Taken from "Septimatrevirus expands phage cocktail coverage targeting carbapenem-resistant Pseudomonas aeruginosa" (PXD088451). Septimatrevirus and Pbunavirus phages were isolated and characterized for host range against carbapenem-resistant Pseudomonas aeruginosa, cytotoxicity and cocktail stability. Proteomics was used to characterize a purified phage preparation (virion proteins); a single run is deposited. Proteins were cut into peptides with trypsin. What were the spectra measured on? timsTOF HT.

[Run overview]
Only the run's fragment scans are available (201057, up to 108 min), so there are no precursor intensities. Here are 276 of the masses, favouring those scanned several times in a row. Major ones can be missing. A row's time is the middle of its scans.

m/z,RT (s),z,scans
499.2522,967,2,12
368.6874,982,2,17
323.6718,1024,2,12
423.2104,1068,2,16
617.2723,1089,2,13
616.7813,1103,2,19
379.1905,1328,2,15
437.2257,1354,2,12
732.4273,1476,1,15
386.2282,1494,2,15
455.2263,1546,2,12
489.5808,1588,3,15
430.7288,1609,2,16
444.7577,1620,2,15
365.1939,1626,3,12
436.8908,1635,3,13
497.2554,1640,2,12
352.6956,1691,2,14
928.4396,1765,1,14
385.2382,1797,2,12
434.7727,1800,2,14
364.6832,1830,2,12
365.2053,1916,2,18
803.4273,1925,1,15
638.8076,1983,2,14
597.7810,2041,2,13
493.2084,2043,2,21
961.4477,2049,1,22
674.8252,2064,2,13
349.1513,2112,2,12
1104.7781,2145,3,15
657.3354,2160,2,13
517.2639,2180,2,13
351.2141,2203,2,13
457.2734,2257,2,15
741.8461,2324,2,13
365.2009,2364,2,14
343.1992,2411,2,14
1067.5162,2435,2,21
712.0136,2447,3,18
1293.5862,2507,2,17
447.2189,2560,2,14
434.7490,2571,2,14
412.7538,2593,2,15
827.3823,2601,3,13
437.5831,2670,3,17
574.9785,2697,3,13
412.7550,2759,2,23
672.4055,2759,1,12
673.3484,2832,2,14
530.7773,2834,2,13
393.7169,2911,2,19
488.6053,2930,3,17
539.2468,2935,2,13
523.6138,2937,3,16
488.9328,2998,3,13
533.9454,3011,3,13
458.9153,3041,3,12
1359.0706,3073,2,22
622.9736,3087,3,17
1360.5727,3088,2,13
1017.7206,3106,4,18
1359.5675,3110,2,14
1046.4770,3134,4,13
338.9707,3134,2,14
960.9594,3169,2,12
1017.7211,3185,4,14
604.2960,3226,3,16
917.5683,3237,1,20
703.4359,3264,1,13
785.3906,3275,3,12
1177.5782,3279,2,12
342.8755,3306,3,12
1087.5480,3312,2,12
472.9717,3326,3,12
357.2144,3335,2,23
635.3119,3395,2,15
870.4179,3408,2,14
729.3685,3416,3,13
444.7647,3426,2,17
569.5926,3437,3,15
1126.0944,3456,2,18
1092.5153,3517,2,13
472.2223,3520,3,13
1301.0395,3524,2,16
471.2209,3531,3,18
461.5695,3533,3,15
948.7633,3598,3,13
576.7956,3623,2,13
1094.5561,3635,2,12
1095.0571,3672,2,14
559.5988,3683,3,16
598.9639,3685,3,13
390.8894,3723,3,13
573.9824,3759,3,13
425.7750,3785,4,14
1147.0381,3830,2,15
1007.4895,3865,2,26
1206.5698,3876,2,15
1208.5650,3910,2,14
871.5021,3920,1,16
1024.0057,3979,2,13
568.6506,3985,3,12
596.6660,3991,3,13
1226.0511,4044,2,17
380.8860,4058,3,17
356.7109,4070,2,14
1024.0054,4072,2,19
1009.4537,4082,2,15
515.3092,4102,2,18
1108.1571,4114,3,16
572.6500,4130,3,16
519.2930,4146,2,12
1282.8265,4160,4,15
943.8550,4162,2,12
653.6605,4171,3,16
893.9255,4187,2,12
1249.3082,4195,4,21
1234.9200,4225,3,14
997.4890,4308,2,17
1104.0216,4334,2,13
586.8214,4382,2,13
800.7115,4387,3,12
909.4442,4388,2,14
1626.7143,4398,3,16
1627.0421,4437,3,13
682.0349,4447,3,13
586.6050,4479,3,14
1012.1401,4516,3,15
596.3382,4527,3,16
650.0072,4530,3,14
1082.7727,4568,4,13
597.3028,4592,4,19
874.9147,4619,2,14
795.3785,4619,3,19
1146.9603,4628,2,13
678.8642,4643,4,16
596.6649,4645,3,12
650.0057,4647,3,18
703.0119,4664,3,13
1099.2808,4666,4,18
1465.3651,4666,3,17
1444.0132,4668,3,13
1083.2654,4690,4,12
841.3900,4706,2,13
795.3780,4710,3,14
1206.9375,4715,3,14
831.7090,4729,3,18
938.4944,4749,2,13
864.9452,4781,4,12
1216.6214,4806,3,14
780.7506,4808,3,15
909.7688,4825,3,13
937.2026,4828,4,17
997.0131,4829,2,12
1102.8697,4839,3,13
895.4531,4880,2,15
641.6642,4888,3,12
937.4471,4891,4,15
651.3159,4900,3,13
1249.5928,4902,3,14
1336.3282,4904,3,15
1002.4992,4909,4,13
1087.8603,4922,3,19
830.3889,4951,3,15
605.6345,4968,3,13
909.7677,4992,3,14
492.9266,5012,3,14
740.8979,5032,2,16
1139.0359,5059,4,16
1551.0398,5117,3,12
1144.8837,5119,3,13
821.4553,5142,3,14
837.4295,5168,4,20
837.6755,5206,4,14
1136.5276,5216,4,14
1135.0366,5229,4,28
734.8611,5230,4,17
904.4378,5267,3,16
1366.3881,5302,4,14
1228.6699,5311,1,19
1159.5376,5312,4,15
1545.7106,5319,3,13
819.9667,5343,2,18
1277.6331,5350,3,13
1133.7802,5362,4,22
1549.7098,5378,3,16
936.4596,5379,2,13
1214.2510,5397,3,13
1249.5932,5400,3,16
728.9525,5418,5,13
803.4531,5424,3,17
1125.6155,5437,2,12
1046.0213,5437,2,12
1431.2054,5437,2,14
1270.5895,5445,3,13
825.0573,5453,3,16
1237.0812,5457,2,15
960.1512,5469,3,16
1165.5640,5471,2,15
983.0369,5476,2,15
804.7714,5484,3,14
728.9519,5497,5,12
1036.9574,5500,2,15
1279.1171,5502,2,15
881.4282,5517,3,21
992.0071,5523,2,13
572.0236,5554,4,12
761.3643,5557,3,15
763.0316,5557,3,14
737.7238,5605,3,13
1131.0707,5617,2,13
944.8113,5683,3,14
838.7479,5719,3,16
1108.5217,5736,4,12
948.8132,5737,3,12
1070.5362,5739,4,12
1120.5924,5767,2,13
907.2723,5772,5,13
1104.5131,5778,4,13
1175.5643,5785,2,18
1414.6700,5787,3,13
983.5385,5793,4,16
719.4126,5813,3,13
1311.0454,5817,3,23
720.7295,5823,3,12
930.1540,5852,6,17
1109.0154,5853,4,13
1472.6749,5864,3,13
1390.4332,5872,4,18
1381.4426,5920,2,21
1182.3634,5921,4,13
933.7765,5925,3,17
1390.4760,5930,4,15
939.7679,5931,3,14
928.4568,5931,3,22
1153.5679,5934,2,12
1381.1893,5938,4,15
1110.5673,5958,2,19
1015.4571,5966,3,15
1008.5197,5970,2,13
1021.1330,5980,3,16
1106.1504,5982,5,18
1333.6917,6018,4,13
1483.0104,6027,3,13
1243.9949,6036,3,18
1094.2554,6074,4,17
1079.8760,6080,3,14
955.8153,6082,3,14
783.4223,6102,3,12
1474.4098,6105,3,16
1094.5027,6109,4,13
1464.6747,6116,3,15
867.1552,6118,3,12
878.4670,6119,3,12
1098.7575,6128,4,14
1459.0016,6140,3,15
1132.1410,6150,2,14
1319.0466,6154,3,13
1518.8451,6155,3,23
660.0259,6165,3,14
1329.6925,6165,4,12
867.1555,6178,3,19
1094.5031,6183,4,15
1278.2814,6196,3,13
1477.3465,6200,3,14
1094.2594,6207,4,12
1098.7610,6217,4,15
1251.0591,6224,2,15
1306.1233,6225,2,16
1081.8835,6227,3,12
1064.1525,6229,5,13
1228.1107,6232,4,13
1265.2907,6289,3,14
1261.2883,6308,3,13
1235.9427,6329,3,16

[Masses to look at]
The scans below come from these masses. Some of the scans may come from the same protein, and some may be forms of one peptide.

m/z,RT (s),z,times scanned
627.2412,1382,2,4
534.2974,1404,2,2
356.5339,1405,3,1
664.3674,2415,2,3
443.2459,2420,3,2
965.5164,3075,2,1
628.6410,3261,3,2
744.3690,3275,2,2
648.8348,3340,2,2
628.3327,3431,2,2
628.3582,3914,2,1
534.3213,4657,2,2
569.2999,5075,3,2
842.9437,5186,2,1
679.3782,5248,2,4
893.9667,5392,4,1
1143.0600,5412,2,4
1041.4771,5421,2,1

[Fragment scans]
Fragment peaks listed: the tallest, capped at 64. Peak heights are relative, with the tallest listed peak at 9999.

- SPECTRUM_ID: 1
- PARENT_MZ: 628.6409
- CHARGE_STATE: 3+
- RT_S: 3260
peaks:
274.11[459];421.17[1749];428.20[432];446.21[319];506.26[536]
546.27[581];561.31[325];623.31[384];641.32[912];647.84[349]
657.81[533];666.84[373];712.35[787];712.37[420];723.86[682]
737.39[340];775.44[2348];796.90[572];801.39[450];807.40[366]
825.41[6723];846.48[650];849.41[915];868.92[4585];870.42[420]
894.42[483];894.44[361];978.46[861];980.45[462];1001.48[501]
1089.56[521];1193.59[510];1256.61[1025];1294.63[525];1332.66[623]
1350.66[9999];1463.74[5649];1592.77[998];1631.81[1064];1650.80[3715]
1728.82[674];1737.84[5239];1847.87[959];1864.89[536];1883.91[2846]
Leading candidate: FSGEIGTTIEHAGHGGWK, near certain
Assigned peaks:
mz,ion
421.17,b4
546.27,y10++
641.32,y6
712.35,y7
723.86,y14-NH3++
796.90,y15++
825.41,y16++
849.41,y8
868.92,y17++
978.46,y9
1332.66,y13-H2O
1350.66,y13
1463.74,y14
1592.77,y15
1631.81,y16-H2O
1883.91,p

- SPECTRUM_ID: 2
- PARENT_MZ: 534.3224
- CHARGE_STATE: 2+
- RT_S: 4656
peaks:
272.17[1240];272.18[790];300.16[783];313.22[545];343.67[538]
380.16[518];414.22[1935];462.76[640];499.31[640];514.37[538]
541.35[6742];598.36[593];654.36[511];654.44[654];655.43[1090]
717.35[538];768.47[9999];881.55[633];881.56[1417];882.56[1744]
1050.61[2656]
Leading candidate: WINIPGVIR, near certain
Assigned peaks:
mz,ion
272.18,a2
414.22,b3
541.35,y5
654.44,y6
768.47,y7
881.55,y8

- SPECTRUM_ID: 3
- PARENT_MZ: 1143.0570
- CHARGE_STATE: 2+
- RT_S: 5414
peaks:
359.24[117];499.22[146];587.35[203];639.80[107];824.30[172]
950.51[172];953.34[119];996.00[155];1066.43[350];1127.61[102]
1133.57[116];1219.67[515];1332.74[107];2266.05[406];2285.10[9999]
Leading candidate: AGDSSDSGFELPAYTTVDLLAR, toss-up
Assigned peaks:
mz,ion
359.24,y3
587.35,y5
824.30,b9
953.34,b10
1066.43,b11
1219.67,y11
1332.74,y12
2285.10,p

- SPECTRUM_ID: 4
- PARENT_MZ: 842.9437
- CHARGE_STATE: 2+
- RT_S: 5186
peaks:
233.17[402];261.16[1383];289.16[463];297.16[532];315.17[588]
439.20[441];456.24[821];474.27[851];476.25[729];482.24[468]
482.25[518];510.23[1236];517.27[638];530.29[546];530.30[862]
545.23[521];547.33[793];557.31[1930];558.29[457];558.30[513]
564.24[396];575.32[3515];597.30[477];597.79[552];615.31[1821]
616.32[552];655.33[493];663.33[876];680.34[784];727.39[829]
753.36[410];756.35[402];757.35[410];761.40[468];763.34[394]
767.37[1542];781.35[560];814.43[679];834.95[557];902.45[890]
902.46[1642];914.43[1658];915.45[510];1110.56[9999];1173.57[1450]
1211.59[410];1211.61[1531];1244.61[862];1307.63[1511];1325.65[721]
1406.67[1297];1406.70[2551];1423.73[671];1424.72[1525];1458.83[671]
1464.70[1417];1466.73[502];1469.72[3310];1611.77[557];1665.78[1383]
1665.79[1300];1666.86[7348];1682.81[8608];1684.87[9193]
Leading candidate: FLVNTPVFSYIDNR, near certain
Assigned peaks:
mz,ion
233.17,a2
261.16,b2
289.16,y2
297.16,internal VNT-H2O
315.17,internal VNT
474.27,b4
517.27,y4
547.33,a5
557.31,b5-H2O
558.29,b5-NH3
575.32,b5
597.30,y10-H2O++
597.79,y10-NH3++
663.33,y11++
680.34,y5
767.37,y6
914.43,y7
1110.56,y9
1211.61,y10
1307.63,y11-H2O
1325.65,y11
1406.70,y12-H2O
1424.72,y12
1684.87,p

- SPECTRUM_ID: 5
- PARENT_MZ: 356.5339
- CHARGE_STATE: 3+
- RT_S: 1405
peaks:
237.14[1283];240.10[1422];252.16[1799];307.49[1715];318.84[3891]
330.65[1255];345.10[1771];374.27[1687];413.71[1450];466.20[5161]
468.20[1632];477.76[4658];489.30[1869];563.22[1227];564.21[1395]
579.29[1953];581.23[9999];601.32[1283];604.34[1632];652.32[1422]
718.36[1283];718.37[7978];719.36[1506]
Leading candidate: IHVNDDVKK, near certain
Assigned peaks:
mz,ion
318.84,y8+++
374.27,y3
466.20,internal HVND
477.76,y8++
489.30,y4
579.29,b5
604.34,y5
718.37,y6

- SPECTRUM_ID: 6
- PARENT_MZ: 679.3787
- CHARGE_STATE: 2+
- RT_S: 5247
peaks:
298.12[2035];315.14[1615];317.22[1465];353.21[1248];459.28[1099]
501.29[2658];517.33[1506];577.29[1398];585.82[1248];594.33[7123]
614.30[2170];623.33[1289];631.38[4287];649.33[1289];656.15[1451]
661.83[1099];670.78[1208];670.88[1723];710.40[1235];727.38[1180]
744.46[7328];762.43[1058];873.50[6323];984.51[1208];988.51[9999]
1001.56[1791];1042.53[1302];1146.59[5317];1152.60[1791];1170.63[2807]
Leading candidate: GIWQELGGSILGK, near certain
Assigned peaks:
mz,ion
315.14,internal WQ
317.22,y3
501.29,y10++
517.33,y5
585.82,y11-NH3++
594.33,y11++
614.30,b5
631.38,y7
727.38,b6
744.46,y8
873.50,y9
1001.56,y10
1170.63,y11-NH3

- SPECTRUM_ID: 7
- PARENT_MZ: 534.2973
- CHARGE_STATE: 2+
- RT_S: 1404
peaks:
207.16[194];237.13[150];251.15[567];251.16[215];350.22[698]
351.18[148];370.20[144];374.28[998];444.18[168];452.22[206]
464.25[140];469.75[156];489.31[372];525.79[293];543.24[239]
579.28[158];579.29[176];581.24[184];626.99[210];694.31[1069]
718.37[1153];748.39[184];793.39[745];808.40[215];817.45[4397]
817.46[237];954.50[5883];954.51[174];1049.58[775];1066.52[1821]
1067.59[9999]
Same neutral mass as scan 5, at another charge and at about the same time. The peaks in common include that scan's b5, y3, y4 and y6.
Leading candidate: IHVNDDVKK, near certain
Assigned peaks:
mz,ion
251.15,b2
350.22,b3
351.18,y6-NH3++
374.28,y3
444.18,internal VNDD
489.31,y4
525.79,p-NH3++
579.29,b5
694.31,b6
718.37,y6
793.39,b7
817.45,y7
954.50,y8
1067.59,p

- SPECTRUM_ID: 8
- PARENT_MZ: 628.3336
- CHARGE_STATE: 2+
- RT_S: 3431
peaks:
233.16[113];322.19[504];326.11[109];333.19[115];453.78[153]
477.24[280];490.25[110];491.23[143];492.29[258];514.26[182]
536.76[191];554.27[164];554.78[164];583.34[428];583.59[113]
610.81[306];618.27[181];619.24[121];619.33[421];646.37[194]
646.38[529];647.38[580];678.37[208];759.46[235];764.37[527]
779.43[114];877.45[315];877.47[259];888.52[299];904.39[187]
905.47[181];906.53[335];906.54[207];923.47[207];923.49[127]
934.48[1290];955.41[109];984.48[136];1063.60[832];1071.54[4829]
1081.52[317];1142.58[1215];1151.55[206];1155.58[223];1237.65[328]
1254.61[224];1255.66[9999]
Leading candidate: LAHGLWTSGWK, near certain
Assigned peaks:
mz,ion
322.19,b3
333.19,y2
477.24,y4
492.29,b5
619.33,p-H2O++
678.37,b6
764.37,y6
779.43,b7
877.45,y7
905.47,b9-H2O
923.47,b9
934.48,y8
1071.54,y9
1142.58,y10
1255.66,p

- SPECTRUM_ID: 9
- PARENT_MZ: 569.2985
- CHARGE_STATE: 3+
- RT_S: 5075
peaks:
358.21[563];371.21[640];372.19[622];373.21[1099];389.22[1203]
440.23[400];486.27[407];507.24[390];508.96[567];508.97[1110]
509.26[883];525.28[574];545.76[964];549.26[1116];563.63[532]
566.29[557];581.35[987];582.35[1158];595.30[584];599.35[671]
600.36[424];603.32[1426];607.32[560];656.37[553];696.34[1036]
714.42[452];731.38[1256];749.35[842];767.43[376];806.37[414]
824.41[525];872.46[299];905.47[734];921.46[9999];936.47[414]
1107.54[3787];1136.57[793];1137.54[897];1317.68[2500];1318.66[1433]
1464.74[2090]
Leading candidate: QLFPIWPQWHPEK, near certain
Assigned peaks:
mz,ion
358.21,internal LFP
371.21,b3-H2O
372.19,b3-NH3
373.21,y3
389.22,b3
486.27,b4
545.76,y8-NH3++
549.26,internal PQWH
563.63,p-NH3+++
581.35,b5-H2O
599.35,b5
696.34,y5
767.43,b6-H2O
824.41,y6
921.46,y7
1107.54,y8
1317.68,y10
1464.74,y11

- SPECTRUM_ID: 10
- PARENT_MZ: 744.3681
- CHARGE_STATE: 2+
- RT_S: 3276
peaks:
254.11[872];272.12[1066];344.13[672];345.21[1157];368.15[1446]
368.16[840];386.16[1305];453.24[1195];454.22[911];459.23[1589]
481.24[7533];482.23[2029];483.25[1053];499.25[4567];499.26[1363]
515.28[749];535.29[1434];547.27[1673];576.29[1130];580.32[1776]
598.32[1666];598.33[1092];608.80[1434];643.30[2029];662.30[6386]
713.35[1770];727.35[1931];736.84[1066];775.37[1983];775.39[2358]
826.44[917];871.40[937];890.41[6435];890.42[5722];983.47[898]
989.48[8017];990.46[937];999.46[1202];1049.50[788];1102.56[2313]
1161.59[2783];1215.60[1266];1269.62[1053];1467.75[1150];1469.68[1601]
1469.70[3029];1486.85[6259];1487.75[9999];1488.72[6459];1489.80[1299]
Leading candidate: EAANLVDLDSDPTK, near certain
Assigned peaks:
mz,ion
254.11,b3-H2O
272.12,b3
345.21,y3
368.16,b4-H2O
386.16,b4
481.24,b5-H2O
482.23,b5-NH3
499.25,b5
547.27,y5
580.32,b6-H2O
598.32,b6
608.80,y11++
662.30,y6
713.35,b7
775.39,y7
826.44,b8
890.41,y8
989.48,y9
1102.56,y10
1269.62,y12-H2O

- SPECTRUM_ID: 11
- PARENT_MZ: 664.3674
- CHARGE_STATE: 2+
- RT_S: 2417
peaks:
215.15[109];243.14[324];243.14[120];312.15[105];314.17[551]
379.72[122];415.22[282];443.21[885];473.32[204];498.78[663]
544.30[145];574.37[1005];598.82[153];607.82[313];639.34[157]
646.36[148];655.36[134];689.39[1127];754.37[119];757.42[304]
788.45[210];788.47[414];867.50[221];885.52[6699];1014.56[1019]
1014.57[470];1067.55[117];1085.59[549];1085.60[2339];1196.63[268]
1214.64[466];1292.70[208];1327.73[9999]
Leading candidate: LEAEPVDTGLRK, near certain
Assigned peaks:
mz,ion
243.14,b2
314.17,b3
443.21,b4
473.32,y4
498.78,y9-H2O++
574.37,y5
598.82,y11-H2O++
607.82,y11++
639.34,b6
655.36,p-H2O++
689.39,y6
754.37,b7
788.47,y7
867.50,y8-H2O
885.52,y8
1014.56,y9
1085.60,y10
1196.63,y11-H2O
1214.64,y11
1327.73,p

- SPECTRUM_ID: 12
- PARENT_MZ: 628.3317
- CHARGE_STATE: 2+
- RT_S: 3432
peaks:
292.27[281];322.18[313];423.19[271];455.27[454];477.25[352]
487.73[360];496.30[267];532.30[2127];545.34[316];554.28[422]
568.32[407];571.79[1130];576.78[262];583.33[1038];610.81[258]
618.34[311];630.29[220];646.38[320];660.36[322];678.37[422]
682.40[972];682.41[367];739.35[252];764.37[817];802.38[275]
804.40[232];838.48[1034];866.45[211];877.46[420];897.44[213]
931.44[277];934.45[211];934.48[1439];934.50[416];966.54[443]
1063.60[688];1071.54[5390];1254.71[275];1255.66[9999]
Same precursor as scan 8 and at about the same time. Recurring here: that scan's b3, b6, y4, y6, y7, y8 and y9.
Leading candidate: LAHGLWTSGWK, near certain
Assigned peaks:
mz,ion
322.18,b3
477.25,y4
571.79,y10++
660.36,b6-H2O
678.37,b6
764.37,y6
866.45,b8
877.46,y7
934.48,y8
1071.54,y9
1255.66,p

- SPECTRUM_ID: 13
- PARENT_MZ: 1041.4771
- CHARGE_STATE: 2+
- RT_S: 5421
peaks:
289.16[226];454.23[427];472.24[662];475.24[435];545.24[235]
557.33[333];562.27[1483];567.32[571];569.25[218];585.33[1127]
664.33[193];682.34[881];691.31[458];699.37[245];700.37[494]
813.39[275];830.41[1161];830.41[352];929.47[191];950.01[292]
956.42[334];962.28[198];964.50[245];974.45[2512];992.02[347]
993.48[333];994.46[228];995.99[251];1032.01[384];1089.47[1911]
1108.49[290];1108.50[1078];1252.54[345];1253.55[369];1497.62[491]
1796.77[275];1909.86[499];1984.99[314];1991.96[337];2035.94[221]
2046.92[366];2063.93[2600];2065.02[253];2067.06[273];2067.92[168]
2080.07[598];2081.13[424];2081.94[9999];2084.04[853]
Leading candidate: ATLDALNMYDPWESWNR, near certain
Assigned peaks:
mz,ion
289.16,y2
454.23,b5-H2O
472.24,b5
475.24,y3
545.24,y8++
557.33,a6
562.27,y4
567.32,b6-H2O
585.33,b6
682.34,b7-NH3
691.31,y5
699.37,b7
813.39,b8-NH3
830.41,b8
956.42,y7-H2O
974.45,y7
993.48,b9
1089.47,y8
1108.50,b10
1252.54,y9
1253.55,y9 iso1
1497.62,y11
1796.77,y14
1909.86,y15
2081.94,p

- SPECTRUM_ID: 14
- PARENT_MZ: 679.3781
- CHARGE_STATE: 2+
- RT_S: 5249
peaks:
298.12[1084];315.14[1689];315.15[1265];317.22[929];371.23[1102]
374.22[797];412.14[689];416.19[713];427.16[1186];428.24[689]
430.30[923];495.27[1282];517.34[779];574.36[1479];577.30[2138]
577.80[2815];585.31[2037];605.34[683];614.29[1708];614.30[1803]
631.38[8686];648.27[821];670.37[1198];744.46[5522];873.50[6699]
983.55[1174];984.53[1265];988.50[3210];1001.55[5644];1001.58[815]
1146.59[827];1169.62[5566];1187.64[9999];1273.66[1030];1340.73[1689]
Same precursor as scan 6 and at about the same time. Shared peaks include that scan's b5, y3, y5, y7, y8, y9 and y10.
Leading candidate: GIWQELGGSILGK, near certain
Assigned peaks:
mz,ion
315.15,internal WQ
317.22,y3
428.24,y9-H2O++
430.30,y4
517.34,y5
574.36,y6
585.31,y11-H2O++
614.29,b5
631.38,y7
670.37,p-H2O++
744.46,y8
873.50,y9
983.55,y10-H2O
984.53,y10-NH3
1001.55,y10
1169.62,y11-H2O
1187.64,y11

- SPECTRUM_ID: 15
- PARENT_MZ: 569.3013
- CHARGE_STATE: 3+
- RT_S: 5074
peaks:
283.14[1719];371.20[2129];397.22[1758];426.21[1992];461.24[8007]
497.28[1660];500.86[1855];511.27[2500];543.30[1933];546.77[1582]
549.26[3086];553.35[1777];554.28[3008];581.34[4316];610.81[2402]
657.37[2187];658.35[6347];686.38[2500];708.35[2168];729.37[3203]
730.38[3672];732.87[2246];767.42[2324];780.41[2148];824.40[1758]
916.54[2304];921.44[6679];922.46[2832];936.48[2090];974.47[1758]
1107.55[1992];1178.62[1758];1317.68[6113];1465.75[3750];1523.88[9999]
The same precursor as scan 9 and at about the same time. Shared peaks include scan 9's y6, y7, y8 and y10.
Leading candidate: QLFPIWPQWHPEK, near certain
Assigned peaks:
mz,ion
371.20,b3-H2O
461.24,y7++
549.26,internal PQWH
554.28,y8++
581.34,b5-H2O
610.81,y9++
658.35,b10-H2O++
732.87,y11++
767.42,b6-H2O
780.41,b12++
824.40,y6
921.44,y7
1107.55,y8
1178.62,b9-H2O
1317.68,y10

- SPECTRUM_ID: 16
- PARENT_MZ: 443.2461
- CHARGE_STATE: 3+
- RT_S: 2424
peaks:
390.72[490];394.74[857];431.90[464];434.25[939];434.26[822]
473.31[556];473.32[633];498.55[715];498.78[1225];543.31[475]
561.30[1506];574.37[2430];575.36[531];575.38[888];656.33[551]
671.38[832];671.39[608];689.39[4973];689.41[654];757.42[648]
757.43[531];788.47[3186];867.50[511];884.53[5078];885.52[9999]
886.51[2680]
The same neutral mass as scan 11, at another charge and at about the same time. Shared peaks include that scan's y4, y5, y6, y7 and y8.
Leading candidate: LEAEPVDTGLRK, near certain
Assigned peaks:
mz,ion
394.74,y7++
434.26,y8-H2O++
473.32,y4
498.78,y9-H2O++
543.31,y10++
574.37,y5
671.38,y6-H2O
689.39,y6
788.47,y7
867.50,y8-H2O
885.52,y8

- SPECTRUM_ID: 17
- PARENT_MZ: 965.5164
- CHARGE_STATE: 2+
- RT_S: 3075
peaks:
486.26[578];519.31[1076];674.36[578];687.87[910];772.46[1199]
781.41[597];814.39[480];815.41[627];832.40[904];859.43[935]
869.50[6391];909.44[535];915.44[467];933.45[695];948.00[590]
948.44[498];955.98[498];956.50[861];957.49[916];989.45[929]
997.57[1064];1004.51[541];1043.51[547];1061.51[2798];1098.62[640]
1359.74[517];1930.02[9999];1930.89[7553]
Leading candidate: VISGESTSATQPPGVTTLGK, very likely
Assigned peaks:
mz,ion
486.26,b5
519.31,y5
772.46,y8
814.39,b9-H2O
832.40,b9
859.43,y18++
869.50,y9
915.44,b10-H2O
933.45,b10
956.50,p-H2O++
997.57,y10
1043.51,b11-H2O
1061.51,b11
1098.62,y11
1930.02,p

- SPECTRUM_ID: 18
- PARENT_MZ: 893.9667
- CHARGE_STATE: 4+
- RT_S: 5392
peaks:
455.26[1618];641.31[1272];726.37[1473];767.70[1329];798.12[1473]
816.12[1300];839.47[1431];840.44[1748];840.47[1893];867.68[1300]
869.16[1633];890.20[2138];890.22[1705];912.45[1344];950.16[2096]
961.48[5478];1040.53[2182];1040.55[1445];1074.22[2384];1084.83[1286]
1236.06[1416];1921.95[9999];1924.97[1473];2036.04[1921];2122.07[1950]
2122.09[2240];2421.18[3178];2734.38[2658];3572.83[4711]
Leading candidate: GGLQVGDVILSLNGQSINESADLPHLVGNMKPGDK, toss-up
Assigned peaks:
mz,ion
455.26,b5
641.31,y18+++
726.37,b8
839.47,b9
961.48,y18++
1040.55,y10-H2O
1921.95,y18
2036.04,b21-NH3
2122.07,y20
2421.18,y23
2734.38,y26
3572.83,p

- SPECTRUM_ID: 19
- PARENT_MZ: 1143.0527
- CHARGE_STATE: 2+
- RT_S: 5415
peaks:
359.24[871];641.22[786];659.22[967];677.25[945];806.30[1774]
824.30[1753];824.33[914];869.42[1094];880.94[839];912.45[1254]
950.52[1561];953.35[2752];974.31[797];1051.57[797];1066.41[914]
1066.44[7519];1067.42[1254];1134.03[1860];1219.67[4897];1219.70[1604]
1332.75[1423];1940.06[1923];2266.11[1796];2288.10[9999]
Leading candidate: AGDSSDSGFELPAYTTVDLLAR, very likely
Assigned peaks:
mz,ion
359.24,y3
659.22,b8-H2O
677.25,b8
806.30,b9-H2O
824.30,b9
953.35,b10
1051.57,y9
1066.44,b11
1134.03,p-H2O++
1219.67,y11
1332.75,y12

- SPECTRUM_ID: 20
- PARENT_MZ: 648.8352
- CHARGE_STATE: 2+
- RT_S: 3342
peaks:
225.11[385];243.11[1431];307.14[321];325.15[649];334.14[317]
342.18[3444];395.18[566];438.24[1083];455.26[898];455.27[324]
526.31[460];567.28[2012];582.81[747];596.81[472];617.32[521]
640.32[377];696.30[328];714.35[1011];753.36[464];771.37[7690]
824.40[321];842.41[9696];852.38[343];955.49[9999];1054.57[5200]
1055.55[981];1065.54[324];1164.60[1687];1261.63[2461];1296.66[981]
Leading candidate: NQVLAGFEYQK, near certain
Assigned peaks:
mz,ion
243.11,b2
325.15,b3-NH3
342.18,b3
438.24,y3
567.28,y4
582.81,y10-H2O++
640.32,p-NH3++
714.35,y5
753.36,y6-H2O
771.37,y6
824.40,y7-H2O
842.41,y7
955.49,y8
1054.57,y9
1164.60,y10-H2O
1296.66,p

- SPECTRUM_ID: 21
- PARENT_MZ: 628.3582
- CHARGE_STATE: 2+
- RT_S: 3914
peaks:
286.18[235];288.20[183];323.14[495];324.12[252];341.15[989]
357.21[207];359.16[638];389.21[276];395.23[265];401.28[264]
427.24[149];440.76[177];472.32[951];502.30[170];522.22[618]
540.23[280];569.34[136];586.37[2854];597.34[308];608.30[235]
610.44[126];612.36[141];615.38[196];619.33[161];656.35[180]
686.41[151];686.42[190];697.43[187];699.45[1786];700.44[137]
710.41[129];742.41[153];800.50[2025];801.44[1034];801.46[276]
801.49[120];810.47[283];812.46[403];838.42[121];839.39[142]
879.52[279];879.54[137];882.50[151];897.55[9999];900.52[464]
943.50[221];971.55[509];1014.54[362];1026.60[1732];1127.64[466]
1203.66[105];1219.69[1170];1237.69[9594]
Leading candidate: QTEPTINALLR, near certain
Assigned peaks:
mz,ion
288.20,y2
341.15,b3-H2O
359.16,b3
440.76,y8-NH3++
472.32,y4
540.23,b5-NH3
569.34,y5-NH3
586.37,y5
699.45,y6
800.50,y7
879.54,y8-H2O
897.55,y8
1026.60,y9
1127.64,y10

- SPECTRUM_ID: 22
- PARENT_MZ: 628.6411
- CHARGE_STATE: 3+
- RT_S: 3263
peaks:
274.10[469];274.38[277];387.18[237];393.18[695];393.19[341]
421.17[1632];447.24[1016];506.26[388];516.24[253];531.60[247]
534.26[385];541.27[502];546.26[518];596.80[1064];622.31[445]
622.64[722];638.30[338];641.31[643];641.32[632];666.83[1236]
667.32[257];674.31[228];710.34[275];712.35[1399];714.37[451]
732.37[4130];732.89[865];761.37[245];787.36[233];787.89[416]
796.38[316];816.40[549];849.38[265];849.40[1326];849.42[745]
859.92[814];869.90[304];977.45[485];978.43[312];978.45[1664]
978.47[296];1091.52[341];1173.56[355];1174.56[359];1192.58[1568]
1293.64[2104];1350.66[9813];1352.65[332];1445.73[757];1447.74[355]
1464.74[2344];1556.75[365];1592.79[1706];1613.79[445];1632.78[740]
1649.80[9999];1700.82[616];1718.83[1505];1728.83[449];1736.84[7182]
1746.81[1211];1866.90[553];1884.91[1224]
Same precursor as scan 1 and at about the same time. Shared peaks include that scan's b4, y6, y7, y8, y9, y13 and y15.
Leading candidate: FSGEIGTTIEHAGHGGWK, near certain
Assigned peaks:
mz,ion
274.10,internal SGE
393.18,a4
421.17,b4
447.24,y4
516.24,b5-H2O
531.60,y15+++
534.26,b5
596.80,y11++
622.31,b12++
622.64,p-H2O+++
641.31,y6
666.83,y13-H2O++
667.32,y13-NH3++
674.31,b7-H2O
710.34,b14-H2O++
712.35,y7
732.37,y14++
787.89,y15-H2O++
816.40,y16-H2O++
849.40,y8
859.92,y17-H2O++
978.45,y9
1174.56,y11-H2O
1192.58,y11
1293.64,y12
1350.66,y13
1445.73,y14-H2O
1592.79,y15
1632.78,y16-NH3
1649.80,y16
1718.83,y17-H2O
1736.84,y17

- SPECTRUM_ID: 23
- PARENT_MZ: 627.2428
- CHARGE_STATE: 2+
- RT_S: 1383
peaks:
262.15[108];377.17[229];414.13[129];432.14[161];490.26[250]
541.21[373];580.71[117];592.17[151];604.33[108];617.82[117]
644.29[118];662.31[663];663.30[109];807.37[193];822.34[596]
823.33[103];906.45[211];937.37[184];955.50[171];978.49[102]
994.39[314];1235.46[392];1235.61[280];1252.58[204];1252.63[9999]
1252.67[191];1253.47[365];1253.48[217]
Leading candidate: GDSGDC[+57.0215]GDIDSR, near certain
Assigned peaks:
mz,ion
262.15,y2
377.17,y3
414.13,b5-H2O
432.14,b5
490.26,y4
541.21,y10++
592.17,b6
644.29,y6-H2O
662.31,y6
822.34,y7
937.37,y8
994.39,y9
1253.47,p

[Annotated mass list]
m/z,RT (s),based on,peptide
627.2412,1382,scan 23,GDSGDC[+57.0215]GDIDSR
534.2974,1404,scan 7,IHVNDDVKK
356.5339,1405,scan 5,IHVNDDVKK
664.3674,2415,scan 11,LEAEPVDTGLRK
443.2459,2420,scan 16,LEAEPVDTGLRK
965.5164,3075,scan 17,VISGESTSATQPPGVTTLGK
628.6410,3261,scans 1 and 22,FSGEIGTTIEHAGHGGWK
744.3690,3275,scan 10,EAANLVDLDSDPTK
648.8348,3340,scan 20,NQVLAGFEYQK
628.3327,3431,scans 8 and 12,LAHGLWTSGWK
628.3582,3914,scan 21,QTEPTINALLR
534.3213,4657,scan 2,WINIPGVIR
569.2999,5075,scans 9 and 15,QLFPIWPQWHPEK
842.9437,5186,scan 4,FLVNTPVFSYIDNR
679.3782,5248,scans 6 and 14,GIWQELGGSILGK
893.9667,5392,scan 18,GGLQVGDVILSLNGQSINESADLPHLVGNMKPGDK (uncertain)
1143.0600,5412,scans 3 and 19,AGDSSDSGFELPAYTTVDLLAR
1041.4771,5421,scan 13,ATLDALNMYDPWESWNR